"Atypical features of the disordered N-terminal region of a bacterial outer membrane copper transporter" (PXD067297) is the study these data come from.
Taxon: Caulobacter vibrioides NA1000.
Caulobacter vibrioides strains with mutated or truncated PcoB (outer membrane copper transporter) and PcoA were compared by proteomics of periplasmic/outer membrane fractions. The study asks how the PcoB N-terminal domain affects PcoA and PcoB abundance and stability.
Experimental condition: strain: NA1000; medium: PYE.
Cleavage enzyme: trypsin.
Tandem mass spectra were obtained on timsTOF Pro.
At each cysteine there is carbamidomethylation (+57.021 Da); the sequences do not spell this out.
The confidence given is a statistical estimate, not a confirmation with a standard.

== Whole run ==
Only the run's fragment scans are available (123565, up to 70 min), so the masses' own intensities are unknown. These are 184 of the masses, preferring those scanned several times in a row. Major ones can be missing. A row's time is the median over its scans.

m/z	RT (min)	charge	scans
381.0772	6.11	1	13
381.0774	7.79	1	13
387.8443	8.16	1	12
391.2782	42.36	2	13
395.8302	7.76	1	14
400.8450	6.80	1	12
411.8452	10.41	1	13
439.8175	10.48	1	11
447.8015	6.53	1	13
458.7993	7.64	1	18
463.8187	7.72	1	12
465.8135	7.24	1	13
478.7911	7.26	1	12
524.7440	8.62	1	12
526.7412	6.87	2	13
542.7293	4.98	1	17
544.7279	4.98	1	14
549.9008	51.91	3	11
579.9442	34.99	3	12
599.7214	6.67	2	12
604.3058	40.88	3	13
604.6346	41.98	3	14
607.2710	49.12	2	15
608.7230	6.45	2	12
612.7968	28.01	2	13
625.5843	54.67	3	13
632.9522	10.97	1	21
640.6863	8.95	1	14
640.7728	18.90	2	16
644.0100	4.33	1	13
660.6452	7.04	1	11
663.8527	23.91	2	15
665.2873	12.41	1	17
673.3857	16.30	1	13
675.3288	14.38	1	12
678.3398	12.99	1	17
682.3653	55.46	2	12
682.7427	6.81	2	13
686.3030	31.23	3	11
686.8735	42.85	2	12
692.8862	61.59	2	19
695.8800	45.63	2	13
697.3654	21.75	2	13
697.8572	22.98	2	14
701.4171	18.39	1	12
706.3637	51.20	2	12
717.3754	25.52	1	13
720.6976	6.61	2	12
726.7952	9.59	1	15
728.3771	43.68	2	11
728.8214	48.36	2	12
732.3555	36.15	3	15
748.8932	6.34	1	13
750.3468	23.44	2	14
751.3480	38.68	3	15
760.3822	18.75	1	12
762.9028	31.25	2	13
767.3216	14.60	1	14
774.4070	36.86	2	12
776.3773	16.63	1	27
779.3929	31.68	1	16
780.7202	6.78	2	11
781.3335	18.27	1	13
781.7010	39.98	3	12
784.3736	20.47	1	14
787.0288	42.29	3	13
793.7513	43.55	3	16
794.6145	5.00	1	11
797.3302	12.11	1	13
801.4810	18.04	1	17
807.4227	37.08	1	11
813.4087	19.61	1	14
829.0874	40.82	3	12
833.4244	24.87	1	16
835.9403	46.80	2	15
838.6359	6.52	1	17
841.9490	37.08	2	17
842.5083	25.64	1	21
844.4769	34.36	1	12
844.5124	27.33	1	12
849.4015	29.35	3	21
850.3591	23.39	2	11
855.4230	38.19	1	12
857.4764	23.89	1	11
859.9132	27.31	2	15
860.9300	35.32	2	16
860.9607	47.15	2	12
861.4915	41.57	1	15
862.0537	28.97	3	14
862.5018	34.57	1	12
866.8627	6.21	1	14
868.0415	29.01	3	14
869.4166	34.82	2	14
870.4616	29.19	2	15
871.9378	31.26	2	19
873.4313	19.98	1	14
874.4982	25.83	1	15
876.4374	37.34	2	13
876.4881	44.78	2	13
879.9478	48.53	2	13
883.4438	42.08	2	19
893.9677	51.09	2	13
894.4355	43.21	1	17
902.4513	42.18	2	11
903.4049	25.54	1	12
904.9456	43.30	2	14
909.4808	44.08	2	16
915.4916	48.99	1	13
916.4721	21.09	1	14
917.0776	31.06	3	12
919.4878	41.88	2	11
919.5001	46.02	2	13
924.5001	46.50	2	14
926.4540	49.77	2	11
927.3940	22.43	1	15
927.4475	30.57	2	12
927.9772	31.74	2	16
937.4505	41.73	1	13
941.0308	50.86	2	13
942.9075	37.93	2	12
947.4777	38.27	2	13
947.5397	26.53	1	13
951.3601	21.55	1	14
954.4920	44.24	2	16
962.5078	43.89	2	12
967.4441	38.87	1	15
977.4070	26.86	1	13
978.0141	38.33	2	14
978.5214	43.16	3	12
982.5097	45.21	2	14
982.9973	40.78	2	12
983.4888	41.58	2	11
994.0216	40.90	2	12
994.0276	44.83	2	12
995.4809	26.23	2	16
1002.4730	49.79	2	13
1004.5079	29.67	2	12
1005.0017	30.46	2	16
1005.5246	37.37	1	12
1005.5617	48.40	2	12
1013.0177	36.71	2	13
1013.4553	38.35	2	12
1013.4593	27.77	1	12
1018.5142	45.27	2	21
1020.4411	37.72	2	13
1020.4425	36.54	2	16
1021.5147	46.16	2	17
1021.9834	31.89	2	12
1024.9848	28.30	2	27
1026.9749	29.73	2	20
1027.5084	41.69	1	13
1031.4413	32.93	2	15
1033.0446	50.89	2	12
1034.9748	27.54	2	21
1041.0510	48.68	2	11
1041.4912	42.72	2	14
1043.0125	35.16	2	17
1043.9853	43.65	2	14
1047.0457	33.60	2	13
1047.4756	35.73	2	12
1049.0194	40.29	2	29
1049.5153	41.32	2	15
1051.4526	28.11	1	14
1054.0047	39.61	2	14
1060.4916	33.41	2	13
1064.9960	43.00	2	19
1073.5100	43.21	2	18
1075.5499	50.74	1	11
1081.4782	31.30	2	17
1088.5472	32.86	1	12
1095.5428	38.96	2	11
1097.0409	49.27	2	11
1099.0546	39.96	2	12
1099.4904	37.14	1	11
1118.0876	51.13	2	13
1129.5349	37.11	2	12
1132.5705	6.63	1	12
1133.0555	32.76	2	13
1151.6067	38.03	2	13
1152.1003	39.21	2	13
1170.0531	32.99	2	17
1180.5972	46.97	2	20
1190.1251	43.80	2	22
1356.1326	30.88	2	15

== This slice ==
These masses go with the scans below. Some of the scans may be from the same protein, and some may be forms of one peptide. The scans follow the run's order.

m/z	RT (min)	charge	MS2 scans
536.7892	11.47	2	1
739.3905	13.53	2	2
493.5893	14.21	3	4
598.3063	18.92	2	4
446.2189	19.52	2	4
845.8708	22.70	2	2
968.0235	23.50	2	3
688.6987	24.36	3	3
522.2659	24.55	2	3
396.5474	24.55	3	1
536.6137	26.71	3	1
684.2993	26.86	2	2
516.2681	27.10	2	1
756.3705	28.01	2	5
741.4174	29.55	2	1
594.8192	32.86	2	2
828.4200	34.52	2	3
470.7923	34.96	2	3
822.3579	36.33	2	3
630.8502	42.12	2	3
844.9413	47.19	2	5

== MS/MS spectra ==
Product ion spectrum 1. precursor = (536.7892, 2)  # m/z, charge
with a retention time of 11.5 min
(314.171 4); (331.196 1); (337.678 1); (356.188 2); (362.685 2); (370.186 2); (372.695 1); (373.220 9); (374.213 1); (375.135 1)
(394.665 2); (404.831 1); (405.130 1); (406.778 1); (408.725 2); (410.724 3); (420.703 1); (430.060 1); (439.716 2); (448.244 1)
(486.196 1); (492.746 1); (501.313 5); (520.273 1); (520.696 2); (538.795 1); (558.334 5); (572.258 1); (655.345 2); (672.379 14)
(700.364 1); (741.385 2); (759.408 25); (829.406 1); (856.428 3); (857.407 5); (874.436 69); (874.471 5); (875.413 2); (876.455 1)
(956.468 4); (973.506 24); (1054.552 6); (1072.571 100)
Peak assignments: {"373.220": "y3 +PTR", "501.313": "y4 +K", "558.334": "y5 +G", "672.379": "y6 +N", "759.408": "y7 +S", "874.436": "y8 +D", "973.506": "y9 +V", "314.171": "b3 +VVD", "700.364": "b7", "356.188": "y3-NH3", "655.345": "y6-NH3", "856.428": "y8-H2O", "857.407": "y8-NH3", "1072.571": "prec"}
Call: VVDSNGKPTR [99%]
From: Large ribosomal subunit protein uL24 (rplX, B8H4E5)

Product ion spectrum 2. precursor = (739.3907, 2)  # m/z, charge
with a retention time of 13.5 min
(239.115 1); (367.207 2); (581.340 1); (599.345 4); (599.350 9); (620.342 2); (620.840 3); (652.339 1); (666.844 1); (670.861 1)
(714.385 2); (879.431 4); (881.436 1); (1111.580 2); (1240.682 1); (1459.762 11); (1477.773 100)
Peak assignments: {"599.350": "y6", "714.385": "y7 +D", "1111.580": "y11", "620.342": "y12++ +K", "670.861": "y13++ +T", "239.115": "b2 +HT", "367.207": "b3 +K", "879.431": "b8", "1477.773": "prec", "620.840": "y12++ 13C"}
Call: HTKPTQADPQGGIK [90%]
From: Large ribosomal subunit protein uL24 (rplX, B8H4E5)

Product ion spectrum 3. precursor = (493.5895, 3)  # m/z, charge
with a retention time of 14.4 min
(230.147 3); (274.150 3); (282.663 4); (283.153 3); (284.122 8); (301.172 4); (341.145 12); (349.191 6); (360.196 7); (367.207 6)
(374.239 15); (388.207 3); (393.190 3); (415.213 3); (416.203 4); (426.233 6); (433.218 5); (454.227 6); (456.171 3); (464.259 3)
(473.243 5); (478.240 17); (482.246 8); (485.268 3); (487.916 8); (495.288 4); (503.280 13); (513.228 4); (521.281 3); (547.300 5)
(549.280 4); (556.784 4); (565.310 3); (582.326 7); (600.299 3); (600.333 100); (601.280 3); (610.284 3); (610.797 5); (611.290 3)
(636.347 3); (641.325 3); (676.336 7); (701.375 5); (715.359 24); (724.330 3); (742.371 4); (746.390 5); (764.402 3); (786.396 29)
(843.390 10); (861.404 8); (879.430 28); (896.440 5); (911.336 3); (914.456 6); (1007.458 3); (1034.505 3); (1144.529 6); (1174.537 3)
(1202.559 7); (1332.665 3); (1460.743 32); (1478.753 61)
Against scan 2, the neutral mass is about 0.98 Da heavier. Recurring here: scan 2's b3 and b8. Shifted by that mass: that scan's y6 to 600.333, y7 to 715.359.
Peak assignments: {"374.239": "y4", "503.280": "y5 +Q(+0.98)", "600.333": "y6 +P", "715.359": "y7 +D", "786.396": "y8 +A", "914.456": "y9 +Q", "556.784": "y11++ +PT", "367.207": "b3 +HTK", "464.259": "b4 +P", "565.310": "b5 +T", "764.402": "b7 +QA", "879.430": "b8 +D", "610.284": "b12++", "896.440": "y9-H2O", "547.300": "b5-H2O", "274.150": "b5-H2O++", "676.336": "b6-NH3", "746.390": "b7-H2O", "1144.529": "b11-H2O", "601.280": "b12-H2O++", "487.916": "prec-NH3+++", "1478.753": "prec", "230.147": "internal TK", "284.122": "internal ADP", "341.145": "internal PQ(+0.98)GG", "454.227": "internal PQ(+0.98)GGI", "513.228": "internal PTQAD"}
Call: HTKPTQADPQ(+0.98)GGIK [99%]
From: Large ribosomal subunit protein uL24 (rplX, B8H4E5)

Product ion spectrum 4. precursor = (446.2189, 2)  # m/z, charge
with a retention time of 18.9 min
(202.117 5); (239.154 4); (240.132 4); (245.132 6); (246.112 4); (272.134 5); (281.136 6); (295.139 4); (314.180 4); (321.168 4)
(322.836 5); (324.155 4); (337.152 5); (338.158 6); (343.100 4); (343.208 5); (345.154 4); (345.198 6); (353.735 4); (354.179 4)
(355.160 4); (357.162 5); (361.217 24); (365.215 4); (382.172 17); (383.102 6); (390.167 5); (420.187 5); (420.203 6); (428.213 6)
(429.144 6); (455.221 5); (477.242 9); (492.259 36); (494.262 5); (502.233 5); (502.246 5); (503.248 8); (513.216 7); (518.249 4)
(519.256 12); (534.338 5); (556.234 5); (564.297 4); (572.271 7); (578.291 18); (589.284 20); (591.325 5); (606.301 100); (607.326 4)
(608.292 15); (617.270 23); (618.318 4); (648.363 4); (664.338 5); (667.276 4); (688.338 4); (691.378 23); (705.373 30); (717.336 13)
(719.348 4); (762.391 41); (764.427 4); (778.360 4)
Peak assignments: {"361.217": "y3 +VSR", "492.259": "y4 +M", "606.301": "y5 +N", "705.373": "y6 +V", "762.391": "y7 +G", "343.208": "y3-H2O", "589.284": "y5-NH3", "295.139": "y5-NH3++", "688.338": "y6-NH3", "382.172": "b4-H2O", "513.216": "b5-H2O"}
Call: EGVNMVSR [99%]
From: Large ribosomal subunit protein uL24 (rplX, B8H4E5)

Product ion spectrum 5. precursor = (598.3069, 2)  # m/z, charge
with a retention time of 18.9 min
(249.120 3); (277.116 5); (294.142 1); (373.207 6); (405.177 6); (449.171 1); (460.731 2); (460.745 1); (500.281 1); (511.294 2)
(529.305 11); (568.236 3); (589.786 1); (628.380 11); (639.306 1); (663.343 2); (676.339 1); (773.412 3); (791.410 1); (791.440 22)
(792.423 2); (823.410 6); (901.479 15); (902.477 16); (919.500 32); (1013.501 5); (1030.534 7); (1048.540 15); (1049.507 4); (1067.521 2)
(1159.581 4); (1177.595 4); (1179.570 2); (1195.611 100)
Peak assignments: {"373.207": "y3 +PEK", "529.305": "y4 +R", "628.380": "y5 +V", "791.440": "y6 +Y", "919.500": "y7 +Q", "1048.540": "y8 +E", "277.116": "b2 +FE", "405.177": "b3 +Q", "568.236": "b4 +Y", "823.410": "b6 +VR", "460.731": "b7++ +P", "1049.507": "b8 +E", "511.294": "y4-H2O", "901.479": "y7-H2O", "902.477": "y7-NH3", "1030.534": "y8-H2O", "249.120": "a2", "589.786": "prec-NH3++", "1195.611": "prec"}
Call: FEQYVRPEK [99%]
From: Fumarate hydratase class II (fumC, Q9A6I5)

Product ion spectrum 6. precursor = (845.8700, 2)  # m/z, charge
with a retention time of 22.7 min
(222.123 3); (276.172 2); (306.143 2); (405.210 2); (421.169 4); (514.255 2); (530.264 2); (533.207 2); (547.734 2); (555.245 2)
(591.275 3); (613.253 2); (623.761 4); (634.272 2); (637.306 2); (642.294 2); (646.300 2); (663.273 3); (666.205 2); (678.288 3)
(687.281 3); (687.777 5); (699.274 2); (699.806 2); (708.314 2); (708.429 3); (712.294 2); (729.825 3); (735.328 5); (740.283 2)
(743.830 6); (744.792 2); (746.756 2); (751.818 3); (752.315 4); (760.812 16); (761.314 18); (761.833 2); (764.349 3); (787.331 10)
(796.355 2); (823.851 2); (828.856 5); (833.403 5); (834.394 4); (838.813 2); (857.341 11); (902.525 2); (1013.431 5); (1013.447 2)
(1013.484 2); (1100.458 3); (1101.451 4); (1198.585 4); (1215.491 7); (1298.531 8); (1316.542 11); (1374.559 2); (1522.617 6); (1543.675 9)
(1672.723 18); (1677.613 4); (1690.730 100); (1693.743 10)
Peak assignments: {"699.274": "y7", "857.341": "y9 +SA", "1013.431": "y11 +GV", "1100.458": "y12 +S", "1215.491": "y13 +D", "1316.542": "y14 +T", "687.281": "y15++ +G", "760.812": "y16++ +F", "591.275": "b6", "735.328": "b8 +SG", "834.394": "b9 +V", "708.314": "b15++", "743.830": "b16++ +A", "1543.675": "b17 +G", "1298.531": "y14-H2O", "678.288": "y15-H2O++", "751.818": "y16-H2O++", "752.315": "y16-NH3++", "787.331": "y17-H2O++", "642.294": "b14-H2O++", "699.806": "b15-NH3++", "1690.730": "prec", "306.143": "internal FGT", "421.169": "internal FGTD", "687.777": "y15++ 13C", "761.314": "y16++ 13C"}
Call: VAFGTDSGVSAHGDNAGE [99%]
From: Imidazolonepropionase-related amidohydrolase (CCNA_00302, A0A0H3C5L3)

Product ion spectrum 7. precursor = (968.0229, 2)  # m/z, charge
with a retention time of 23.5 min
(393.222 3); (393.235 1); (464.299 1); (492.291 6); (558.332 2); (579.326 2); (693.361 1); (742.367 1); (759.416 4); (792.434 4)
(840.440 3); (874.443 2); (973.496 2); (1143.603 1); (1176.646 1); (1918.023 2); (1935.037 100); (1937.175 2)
Against scan 1, this peptide measures about 862.47 Da heavier. Recurring here: scan 1's y5, y7, y8 and y9. Shifted by that mass: that scan's b3 to 1176.646 (b12 here).
Peak assignments: {"558.332": "y5", "759.416": "y7 +SN", "874.443": "y8 +D", "973.496": "y9 +V", "1143.603": "y11 +AV", "840.440": "y16++", "393.222": "b4", "492.291": "b5 +V", "579.326": "b6 +S", "693.361": "b7 +N", "792.434": "b8 +V", "1176.646": "b12", "742.367": "y7-NH3", "464.299": "a5", "1935.037": "prec"}
Call: AALHVSNVAVVDSNGKPTR [99%]
From: Large ribosomal subunit protein uL24 (rplX, B8H4E5)

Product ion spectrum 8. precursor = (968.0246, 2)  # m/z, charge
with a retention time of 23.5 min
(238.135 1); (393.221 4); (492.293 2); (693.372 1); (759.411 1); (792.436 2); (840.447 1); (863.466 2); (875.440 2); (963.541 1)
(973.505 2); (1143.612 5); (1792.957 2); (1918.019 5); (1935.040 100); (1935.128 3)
The same precursor as scan 7 and at about the same time. The peaks in common include that scan's b4, b5, b7, b8, y7, y9, y11 and y16++.
Peak assignments: {"759.411": "y7", "973.505": "y9 +VD", "1143.612": "y11 +AV", "840.447": "y16++", "1792.957": "y17 +L", "393.221": "b4", "492.293": "b5 +V", "693.372": "b7 +SN", "792.436": "b8 +V", "863.466": "b9 +A", "1935.040": "prec"}
Call: AALHVSNVAVVDSNGKPTR [99%]
From: Large ribosomal subunit protein uL24 (rplX, B8H4E5)

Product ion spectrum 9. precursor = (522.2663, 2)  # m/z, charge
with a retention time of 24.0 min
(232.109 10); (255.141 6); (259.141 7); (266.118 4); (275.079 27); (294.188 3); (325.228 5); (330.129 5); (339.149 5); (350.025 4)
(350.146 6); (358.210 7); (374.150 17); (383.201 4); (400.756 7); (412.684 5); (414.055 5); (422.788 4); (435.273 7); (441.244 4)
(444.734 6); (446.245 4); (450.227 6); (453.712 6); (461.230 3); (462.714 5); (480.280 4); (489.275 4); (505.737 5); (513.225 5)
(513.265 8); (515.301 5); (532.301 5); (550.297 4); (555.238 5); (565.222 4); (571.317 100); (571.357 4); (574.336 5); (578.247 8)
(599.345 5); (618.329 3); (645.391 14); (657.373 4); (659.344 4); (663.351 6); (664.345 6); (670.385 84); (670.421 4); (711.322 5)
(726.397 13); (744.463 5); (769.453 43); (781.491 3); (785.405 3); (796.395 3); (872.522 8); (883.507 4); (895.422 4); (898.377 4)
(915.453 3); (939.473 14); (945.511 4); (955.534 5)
Peak assignments: {"571.317": "y5", "670.385": "y6 +V", "769.453": "y7 +V", "275.079": "b2 +NC", "374.150": "b3 +V", "255.141": "y2-NH3", "383.201": "y3-H2O", "513.265": "prec-H2O++"}
Call: NCVVGIEPR [45%]
From: Fumarate hydratase class II (fumC, Q9A6I5), if the peptide is right

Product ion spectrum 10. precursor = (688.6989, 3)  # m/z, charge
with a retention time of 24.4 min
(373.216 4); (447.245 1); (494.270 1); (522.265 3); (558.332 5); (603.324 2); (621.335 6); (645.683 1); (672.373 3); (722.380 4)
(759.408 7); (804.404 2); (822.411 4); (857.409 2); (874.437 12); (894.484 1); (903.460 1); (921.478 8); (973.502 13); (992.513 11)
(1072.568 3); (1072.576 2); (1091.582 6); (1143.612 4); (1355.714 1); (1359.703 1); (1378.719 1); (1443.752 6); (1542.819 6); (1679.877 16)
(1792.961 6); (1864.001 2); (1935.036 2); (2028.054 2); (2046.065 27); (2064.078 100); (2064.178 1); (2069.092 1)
Against scan 8, the neutral mass is about 129.04 Da heavier. The peaks in common include scan 8's y7, y9, y11 and y17. Shifted by that mass: that scan's b4 to 522.265 (b5 here), b5 to 621.335 (b6 here), b7 to 822.411 (b8 here), b8 to 921.478 (b9 here), b9 to 992.513 (b10 here).
Peak assignments: {"373.216": "y3 +PTR", "558.332": "y5 +GK", "672.373": "y6 +N", "759.408": "y7 +S", "874.437": "y8 +D", "973.502": "y9 +V", "1072.576": "y10 +V", "1143.612": "y11 +A", "1443.752": "y14 +SNV", "722.380": "y14++", "1542.819": "y15 +V", "1679.877": "y16 +H", "1792.961": "y17 +L", "1864.001": "y18 +A", "1935.036": "y19 +A", "645.683": "y19+++", "522.265": "b5", "621.335": "b6 +V", "822.411": "b8 +SN", "921.478": "b9 +V", "992.513": "b10 +A", "1091.582": "b11 +V", "857.409": "y8-NH3", "603.324": "b6-H2O", "804.404": "b8-H2O", "903.460": "b9-H2O", "494.270": "a5", "2064.078": "prec"}
Call: EAALHVSNVAVVDSNGKPTR [99%]
From: Large ribosomal subunit protein uL24 (rplX, B8H4E5)

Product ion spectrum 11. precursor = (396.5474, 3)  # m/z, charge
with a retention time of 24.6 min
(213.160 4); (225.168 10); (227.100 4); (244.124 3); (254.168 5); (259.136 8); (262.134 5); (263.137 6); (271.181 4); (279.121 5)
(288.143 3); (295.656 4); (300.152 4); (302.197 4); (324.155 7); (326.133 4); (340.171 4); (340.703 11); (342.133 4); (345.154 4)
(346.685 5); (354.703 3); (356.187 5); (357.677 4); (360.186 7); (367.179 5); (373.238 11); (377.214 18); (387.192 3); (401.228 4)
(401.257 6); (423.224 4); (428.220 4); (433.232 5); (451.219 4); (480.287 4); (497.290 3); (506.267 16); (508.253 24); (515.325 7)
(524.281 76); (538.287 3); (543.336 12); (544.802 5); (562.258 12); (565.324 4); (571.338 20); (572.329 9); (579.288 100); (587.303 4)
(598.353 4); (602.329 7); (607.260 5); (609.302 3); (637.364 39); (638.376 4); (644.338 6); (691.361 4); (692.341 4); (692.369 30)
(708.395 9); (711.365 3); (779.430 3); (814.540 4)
Peak assignments: no ion series assigned
Call: no confident match

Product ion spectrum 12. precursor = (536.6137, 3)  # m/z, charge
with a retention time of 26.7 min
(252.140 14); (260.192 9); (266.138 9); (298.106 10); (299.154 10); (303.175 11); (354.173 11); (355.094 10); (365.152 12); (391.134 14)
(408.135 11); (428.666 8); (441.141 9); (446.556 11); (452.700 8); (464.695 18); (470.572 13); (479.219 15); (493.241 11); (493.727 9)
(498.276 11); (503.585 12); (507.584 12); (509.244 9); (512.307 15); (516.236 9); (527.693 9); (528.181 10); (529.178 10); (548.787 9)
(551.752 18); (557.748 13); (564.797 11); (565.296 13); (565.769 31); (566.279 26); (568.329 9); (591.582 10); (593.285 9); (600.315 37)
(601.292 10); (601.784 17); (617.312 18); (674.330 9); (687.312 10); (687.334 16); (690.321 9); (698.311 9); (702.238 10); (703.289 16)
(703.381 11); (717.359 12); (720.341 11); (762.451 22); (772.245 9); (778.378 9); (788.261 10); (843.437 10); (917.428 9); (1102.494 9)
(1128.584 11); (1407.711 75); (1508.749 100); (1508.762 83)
Peak assignments: {"260.192": "y2 +LK", "762.451": "y7", "1128.584": "y11", "564.797": "y11++", "600.315": "y12++ +A", "1407.711": "y14 +AH", "1508.762": "y15 +T", "617.312": "b6", "674.330": "b7 +G", "565.769": "b12++", "601.292": "b13++ +A", "565.296": "y11++ 13C"}
Call: VTAHAHGGDGINAFLK [99%]
From: Imidazolonepropionase-related amidohydrolase (CCNA_00302, A0A0H3C5L3)

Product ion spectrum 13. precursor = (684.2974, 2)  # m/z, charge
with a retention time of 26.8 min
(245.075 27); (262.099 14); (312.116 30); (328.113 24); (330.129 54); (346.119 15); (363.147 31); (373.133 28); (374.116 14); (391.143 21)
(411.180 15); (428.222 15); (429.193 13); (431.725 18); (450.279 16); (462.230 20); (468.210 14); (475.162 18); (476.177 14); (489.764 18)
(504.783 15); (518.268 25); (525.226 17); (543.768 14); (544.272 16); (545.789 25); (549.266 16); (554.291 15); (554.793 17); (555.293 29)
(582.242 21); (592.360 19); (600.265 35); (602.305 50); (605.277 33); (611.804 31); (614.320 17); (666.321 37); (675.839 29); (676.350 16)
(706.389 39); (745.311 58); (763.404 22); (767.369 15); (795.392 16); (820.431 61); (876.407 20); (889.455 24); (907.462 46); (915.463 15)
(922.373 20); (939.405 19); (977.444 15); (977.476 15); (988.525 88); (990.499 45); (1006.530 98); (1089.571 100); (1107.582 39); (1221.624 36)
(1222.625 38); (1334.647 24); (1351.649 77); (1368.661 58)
Peak assignments: {"391.143": "y3 +NEE", "605.277": "y5 +LT", "939.405": "y9", "330.129": "b3 +EEA", "429.193": "b4 +V", "600.265": "b7 +GGG", "876.407": "b9 +YL", "977.444": "b10 +T", "373.133": "y3-H2O", "374.116": "y3-NH3", "475.162": "y4-NH3", "922.373": "y9-NH3", "312.116": "b3-H2O", "411.180": "b4-H2O", "468.210": "b5-H2O", "525.226": "b6-H2O", "582.242": "b7-H2O", "745.311": "b8-H2O"}
Call: EEAVGGGYLTNEE [99%]
From: Fumarate hydratase class II (fumC, Q9A6I5)

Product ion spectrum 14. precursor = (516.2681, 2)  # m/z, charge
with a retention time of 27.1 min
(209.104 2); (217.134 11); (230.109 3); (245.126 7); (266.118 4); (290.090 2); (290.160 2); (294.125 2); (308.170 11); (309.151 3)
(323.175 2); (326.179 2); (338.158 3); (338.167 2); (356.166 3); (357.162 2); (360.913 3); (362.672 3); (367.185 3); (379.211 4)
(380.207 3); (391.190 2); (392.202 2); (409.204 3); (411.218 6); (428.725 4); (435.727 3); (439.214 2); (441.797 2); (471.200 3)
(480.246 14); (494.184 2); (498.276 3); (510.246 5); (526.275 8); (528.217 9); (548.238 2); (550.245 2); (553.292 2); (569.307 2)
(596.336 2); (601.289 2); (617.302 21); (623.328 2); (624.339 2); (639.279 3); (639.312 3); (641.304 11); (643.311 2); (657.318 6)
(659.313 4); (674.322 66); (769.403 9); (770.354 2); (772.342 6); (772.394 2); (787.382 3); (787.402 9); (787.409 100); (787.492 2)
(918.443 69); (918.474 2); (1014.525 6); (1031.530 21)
Peak assignments: {"409.204": "y3 +FDK", "480.246": "y4 +A", "617.302": "y5 +H", "309.151": "y5++", "674.322": "y6 +G", "787.409": "y7 +L", "918.443": "y8 +M", "245.126": "b2 +LM", "623.328": "b6", "391.190": "y3-H2O", "769.403": "y7-H2O", "217.134": "a2", "1031.530": "prec", "209.104": "internal HA", "308.170": "internal LGH", "356.166": "internal HAF"}
Call: LMLGHAFDK [99%]
From: Ribosomal-protein-alanine acetyltransferase (CCNA_00727, A0A0H3C652)

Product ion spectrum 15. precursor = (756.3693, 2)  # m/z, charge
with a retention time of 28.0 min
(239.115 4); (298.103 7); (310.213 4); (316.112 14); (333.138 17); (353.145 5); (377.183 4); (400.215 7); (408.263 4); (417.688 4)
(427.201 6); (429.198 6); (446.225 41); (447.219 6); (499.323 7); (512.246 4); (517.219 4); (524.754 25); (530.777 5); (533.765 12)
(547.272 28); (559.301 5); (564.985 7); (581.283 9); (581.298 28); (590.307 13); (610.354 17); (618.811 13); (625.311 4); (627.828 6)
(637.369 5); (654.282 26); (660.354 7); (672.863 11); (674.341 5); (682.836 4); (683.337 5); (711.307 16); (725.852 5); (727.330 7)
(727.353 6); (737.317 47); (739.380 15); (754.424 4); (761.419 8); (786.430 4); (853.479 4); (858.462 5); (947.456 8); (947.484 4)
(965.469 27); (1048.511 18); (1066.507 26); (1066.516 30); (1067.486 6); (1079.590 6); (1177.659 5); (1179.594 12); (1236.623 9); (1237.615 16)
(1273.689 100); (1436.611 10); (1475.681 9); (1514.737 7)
Peak assignments: {"333.138": "y3 +GQE", "446.225": "y4 +L", "547.272": "y5 +T", "660.354": "y6 +L", "858.462": "y8 +TP", "239.115": "b2 +TH", "654.282": "b6", "965.469": "b9 +TPL", "1066.516": "b10 +T", "533.765": "b10++", "1179.594": "b11 +L", "590.307": "b11++", "1236.623": "b12 +G", "618.811": "b12++", "682.836": "b13++ +Q", "316.112": "y3-NH3", "429.198": "y4-NH3", "737.317": "b7-H2O", "417.688": "b8-H2O++", "947.456": "b9-H2O", "1048.511": "b10-H2O", "524.754": "b10-H2O++", "581.298": "b11-H2O++", "674.341": "b13-NH3++", "610.354": "internal PLTLGQ", "683.337": "b13++ 13C"}
Call: THTQDATPLTLGQE [99%]
From: Fumarate hydratase class II (fumC, Q9A6I5)

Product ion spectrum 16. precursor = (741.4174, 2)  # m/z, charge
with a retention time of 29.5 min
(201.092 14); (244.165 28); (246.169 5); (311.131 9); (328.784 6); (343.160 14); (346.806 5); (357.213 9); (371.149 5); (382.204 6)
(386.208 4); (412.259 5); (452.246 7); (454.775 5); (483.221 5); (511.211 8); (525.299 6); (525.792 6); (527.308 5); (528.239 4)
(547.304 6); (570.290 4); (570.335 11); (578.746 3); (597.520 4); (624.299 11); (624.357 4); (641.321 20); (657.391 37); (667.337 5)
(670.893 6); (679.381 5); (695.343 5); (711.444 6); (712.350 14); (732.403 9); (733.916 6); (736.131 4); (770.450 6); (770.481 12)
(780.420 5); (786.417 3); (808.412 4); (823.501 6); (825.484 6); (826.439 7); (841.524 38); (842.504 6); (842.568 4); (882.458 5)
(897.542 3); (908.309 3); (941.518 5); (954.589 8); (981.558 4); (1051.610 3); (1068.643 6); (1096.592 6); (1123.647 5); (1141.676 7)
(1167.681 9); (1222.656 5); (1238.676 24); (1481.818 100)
Peak assignments: {"244.165": "y2 +PK", "657.391": "y6", "770.481": "y7 +L", "841.524": "y8 +A", "954.589": "y9 +L", "1068.643": "y10 +N", "570.335": "y11++ +A", "343.160": "b4", "528.239": "b6 +AN", "641.321": "b7 +L", "712.350": "b8 +A", "882.458": "b10 +LG", "1123.647": "b12 +KL", "1238.676": "b13 +D", "823.501": "y8-H2O", "412.259": "y8-H2O++", "1051.610": "y10-NH3", "511.211": "b6-NH3", "624.299": "b7-NH3", "695.343": "b8-NH3", "808.412": "b9-NH3", "732.403": "prec-H2O++", "1481.818": "prec", "357.213": "internal KLD"}
Call: AAAEANLALGKLDPK [99%]
From: Fumarate hydratase class II (fumC, Q9A6I5)

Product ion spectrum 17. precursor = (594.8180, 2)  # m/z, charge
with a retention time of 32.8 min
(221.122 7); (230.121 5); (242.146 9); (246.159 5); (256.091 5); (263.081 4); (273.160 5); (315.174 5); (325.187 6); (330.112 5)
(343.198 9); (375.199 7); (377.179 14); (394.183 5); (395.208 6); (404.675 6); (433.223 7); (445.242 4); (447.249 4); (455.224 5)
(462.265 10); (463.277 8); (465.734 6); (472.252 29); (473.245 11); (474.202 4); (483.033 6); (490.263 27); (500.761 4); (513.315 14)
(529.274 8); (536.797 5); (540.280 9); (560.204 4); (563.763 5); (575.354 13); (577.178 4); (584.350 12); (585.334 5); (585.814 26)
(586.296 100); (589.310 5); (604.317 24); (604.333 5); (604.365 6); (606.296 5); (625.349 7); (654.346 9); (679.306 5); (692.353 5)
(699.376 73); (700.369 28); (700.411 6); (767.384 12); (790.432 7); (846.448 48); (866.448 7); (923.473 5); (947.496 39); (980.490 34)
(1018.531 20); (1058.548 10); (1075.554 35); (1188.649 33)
Peak assignments: {"246.159": "y2 +AR", "375.199": "y3 +E", "472.252": "y4 +P", "586.296": "y5 +N", "699.376": "y6 +L", "846.448": "y7 +F", "947.496": "y8 +T", "1018.531": "y9 +A", "1075.554": "y10 +G", "343.198": "b4", "490.263": "b5 +F", "455.224": "y4-NH3", "465.734": "y8-NH3++", "500.761": "y9-H2O++", "529.274": "y10-H2O++", "325.187": "b4-H2O", "700.369": "b7-NH3", "585.814": "prec-H2O++", "377.179": "internal GATF"}
Call: IGATFLNPEAR [99%]
From: Ribosomal-protein-alanine acetyltransferase (CCNA_00727, A0A0H3C652)

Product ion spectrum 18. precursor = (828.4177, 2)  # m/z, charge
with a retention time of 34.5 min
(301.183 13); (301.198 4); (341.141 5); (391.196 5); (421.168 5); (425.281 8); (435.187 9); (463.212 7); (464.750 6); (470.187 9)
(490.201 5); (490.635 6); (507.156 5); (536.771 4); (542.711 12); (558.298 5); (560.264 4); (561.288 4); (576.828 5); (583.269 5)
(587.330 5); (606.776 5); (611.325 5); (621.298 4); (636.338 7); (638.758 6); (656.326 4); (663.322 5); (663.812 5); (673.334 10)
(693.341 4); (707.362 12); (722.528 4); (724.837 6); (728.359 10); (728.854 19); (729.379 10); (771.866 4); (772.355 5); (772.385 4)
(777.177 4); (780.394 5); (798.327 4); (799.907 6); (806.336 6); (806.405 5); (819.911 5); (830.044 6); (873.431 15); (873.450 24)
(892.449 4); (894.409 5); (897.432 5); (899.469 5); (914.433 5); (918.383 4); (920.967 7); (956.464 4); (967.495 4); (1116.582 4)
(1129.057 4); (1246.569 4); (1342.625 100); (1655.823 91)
Peak assignments: {"301.183": "y3 +PGK", "873.450": "y9", "1342.625": "y13", "728.359": "y14++ +L", "771.866": "y15++ +S", "636.338": "b6-H2O", "819.911": "prec-NH3++", "1655.823": "prec", "470.187": "internal PENE"}
Call: LSLPENEPGSSIMPGK [65%]
From: Fumarate hydratase class II (fumC, Q9A6I5), if the peptide is right

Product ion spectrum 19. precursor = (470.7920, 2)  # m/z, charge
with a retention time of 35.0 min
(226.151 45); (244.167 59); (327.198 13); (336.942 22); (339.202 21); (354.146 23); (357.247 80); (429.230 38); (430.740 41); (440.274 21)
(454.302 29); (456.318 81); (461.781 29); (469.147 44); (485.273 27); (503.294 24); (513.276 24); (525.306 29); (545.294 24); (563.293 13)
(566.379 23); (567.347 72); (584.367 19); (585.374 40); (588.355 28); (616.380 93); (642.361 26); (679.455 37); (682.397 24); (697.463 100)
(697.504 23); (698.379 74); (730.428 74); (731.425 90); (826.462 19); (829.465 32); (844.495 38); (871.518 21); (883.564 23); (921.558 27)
Peak assignments: {"244.167": "y2 +PK", "357.247": "y3 +L", "456.318": "y4 +V", "584.367": "y5 +Q", "697.463": "y6 +L", "883.564": "y8 +SV", "485.273": "b5", "567.347": "y5-NH3", "339.202": "b4-H2O", "461.781": "prec-H2O++", "454.302": "internal LQVL"}
Call: GSVLQVLPK [99%]
From: Large ribosomal subunit protein uL24 (rplX, B8H4E5)

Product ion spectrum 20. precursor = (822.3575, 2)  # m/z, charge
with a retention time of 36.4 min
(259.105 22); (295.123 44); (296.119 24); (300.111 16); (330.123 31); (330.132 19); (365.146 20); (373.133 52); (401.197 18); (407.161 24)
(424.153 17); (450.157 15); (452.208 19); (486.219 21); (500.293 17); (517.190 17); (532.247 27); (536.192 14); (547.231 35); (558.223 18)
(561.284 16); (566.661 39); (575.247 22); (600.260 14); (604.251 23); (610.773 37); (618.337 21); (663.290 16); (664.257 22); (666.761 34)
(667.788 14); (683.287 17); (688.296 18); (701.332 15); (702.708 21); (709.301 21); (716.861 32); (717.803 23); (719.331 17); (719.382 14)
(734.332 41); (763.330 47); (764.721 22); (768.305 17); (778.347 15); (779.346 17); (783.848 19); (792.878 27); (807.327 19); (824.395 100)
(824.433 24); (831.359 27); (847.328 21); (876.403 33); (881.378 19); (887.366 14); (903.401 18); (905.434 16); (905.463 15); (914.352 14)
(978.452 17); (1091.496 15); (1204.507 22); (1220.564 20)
Compared with scan 13, this peptide measures about 276.12 Da heavier. The peaks in common include scan 13's b3, b7 and b9. Shifted by that mass: that scan's y5 to 881.378 (y7 here).
Peak assignments: {"768.305": "y6", "881.378": "y7 +L", "330.132": "b3 +EEA", "486.219": "b5 +VG", "600.260": "b7 +GG", "763.330": "b8 +Y", "876.403": "b9 +L", "1091.496": "b11 +TN", "1220.564": "b12 +E"}
Call: EEAVGGGYLTNEEFE [85%]
From: Fumarate hydratase class II (fumC, Q9A6I5)

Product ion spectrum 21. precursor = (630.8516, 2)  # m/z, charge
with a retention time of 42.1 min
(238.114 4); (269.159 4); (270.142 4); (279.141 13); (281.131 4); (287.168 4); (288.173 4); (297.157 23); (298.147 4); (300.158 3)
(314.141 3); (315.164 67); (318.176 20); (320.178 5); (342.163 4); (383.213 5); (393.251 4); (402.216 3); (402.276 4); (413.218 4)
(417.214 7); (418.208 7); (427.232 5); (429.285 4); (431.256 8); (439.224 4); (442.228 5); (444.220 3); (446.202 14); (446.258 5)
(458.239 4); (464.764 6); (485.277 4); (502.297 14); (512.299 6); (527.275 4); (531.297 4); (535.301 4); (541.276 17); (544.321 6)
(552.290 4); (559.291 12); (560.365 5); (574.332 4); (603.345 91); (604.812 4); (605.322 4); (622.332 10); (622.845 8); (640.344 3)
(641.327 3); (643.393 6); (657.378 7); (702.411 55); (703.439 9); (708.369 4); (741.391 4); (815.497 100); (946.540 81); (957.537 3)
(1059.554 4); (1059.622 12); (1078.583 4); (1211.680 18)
Peak assignments: {"318.176": "y3 +NGK", "431.256": "y4 +L", "502.297": "y5 +A", "603.345": "y6 +T", "702.411": "y7 +V", "815.497": "y8 +L", "946.540": "y9 +M", "1059.622": "y10 +L", "315.164": "b3 +NSL", "446.202": "b4 +M", "559.291": "b5 +L", "485.277": "y5-NH3", "464.764": "y9-H2O++", "297.157": "b3-H2O", "541.276": "b5-H2O", "640.344": "b6-H2O", "641.327": "b6-NH3", "741.391": "b7-H2O", "287.168": "a3", "418.208": "a4", "531.297": "a5", "622.332": "prec-NH3++"}
Call: NSLMLVTALNGK [99%]
From: Fumarate hydratase class II (fumC, Q9A6I5)

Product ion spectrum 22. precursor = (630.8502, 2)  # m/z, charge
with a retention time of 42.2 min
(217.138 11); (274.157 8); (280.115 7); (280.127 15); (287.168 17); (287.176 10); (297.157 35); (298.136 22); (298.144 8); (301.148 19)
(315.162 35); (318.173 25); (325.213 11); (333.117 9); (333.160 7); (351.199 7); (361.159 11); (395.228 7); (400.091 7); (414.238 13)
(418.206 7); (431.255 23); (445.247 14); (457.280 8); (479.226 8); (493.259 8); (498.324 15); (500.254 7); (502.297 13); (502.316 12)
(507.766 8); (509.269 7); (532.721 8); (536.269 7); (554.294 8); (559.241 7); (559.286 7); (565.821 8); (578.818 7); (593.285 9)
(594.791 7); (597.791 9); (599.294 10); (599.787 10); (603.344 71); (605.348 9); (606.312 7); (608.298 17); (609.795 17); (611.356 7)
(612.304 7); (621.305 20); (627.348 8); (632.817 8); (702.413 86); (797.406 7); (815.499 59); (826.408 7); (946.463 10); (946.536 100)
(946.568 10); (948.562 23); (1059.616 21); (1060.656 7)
The same precursor as scan 21 and at about the same time. Shared peaks include scan 21's y3, y4, y5, y6, y7, y8, y9 and y10.
Peak assignments: {"318.173": "y3 +NGK", "431.255": "y4 +L", "502.297": "y5 +A", "603.344": "y6 +T", "702.413": "y7 +V", "815.499": "y8 +L", "946.536": "y9 +M", "1059.616": "y10 +L", "315.162": "b3 +NSL", "559.286": "b5 +ML", "301.148": "y3-NH3", "414.238": "y4-NH3", "297.157": "b3-H2O", "298.136": "b3-NH3", "287.168": "a3", "445.247": "internal SLML", "457.280": "internal LMLV"}
Call: NSLMLVTALNGK [99%]
From: Fumarate hydratase class II (fumC, Q9A6I5)

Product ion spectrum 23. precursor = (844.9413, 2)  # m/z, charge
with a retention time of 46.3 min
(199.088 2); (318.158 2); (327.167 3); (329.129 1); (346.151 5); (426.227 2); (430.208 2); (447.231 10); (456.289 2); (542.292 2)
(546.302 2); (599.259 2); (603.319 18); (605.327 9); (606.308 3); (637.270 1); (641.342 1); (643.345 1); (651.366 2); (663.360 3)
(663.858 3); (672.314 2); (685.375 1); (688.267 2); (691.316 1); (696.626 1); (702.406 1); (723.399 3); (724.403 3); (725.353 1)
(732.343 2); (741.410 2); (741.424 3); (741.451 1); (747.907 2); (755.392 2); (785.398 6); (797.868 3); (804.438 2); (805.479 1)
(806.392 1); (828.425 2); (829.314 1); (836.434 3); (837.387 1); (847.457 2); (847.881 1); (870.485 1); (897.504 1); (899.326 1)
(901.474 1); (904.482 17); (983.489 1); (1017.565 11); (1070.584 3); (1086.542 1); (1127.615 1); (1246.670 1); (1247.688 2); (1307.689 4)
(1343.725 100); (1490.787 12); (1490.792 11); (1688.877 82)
Peak assignments: no ion series assigned
Call: unidentified

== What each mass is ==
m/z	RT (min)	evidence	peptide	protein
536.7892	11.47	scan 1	VVDSNGKPTR	rplX
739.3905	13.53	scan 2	HTKPTQADPQGGIK	rplX
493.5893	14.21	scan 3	HTKPTQADPQ(+0.98)GGIK	rplX
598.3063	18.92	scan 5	FEQYVRPEK	fumC
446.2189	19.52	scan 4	EGVNMVSR	rplX
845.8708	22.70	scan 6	VAFGTDSGVSAHGDNAGE	Imidazolonepropionase-related amidohydrolase (A0A0H3C5L3)
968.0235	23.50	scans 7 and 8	AALHVSNVAVVDSNGKPTR	rplX
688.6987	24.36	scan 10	EAALHVSNVAVVDSNGKPTR	rplX
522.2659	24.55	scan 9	NCVVGIEPR (only a guess)	fumC, if the peptide is right
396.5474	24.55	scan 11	no label	-
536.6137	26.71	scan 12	VTAHAHGGDGINAFLK	Imidazolonepropionase-related amidohydrolase (A0A0H3C5L3)
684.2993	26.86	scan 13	EEAVGGGYLTNEE	fumC
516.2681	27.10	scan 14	LMLGHAFDK	Ribosomal-protein-alanine acetyltransferase (A0A0H3C652)
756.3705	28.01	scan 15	THTQDATPLTLGQE	fumC
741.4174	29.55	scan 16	AAAEANLALGKLDPK	fumC
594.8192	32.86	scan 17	IGATFLNPEAR	Ribosomal-protein-alanine acetyltransferase (A0A0H3C652)
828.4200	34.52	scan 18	LSLPENEPGSSIMPGK (uncertain)	fumC, if the peptide is right
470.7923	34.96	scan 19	GSVLQVLPK	rplX
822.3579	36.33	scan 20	EEAVGGGYLTNEEFE	fumC
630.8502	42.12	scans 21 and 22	NSLMLVTALNGK	fumC
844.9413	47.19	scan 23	no label	-

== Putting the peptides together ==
- Scans 1, 2, 3, 4, 7, 8, 10 and 19: 6 peptides of Large ribosomal subunit protein uL24 (rplX, B8H4E5). These scans cover residues 23-31, 38-59 and 62-81 of its 104 residues.
- Scans 5, 13, 15, 16, 20, 21 and 22: 6 peptides of Fumarate hydratase class II (fumC, Q9A6I5). These scans cover residues 54-68, 187-200, 404-415 and 437-458 of its 463 residues. Scans 9 and 18 may belong here too.
- Scans 6 and 12: 2 peptides of Imidazolonepropionase-related amidohydrolase (CCNA_00302, A0A0H3C5L3). These scans cover residues 249-264 and 341-358 of its 429 residues.
- Scans 14 and 17: 2 peptides of Ribosomal-protein-alanine acetyltransferase (CCNA_00727, A0A0H3C652). These scans cover residues 97-107 and 118-126 of its 198 residues.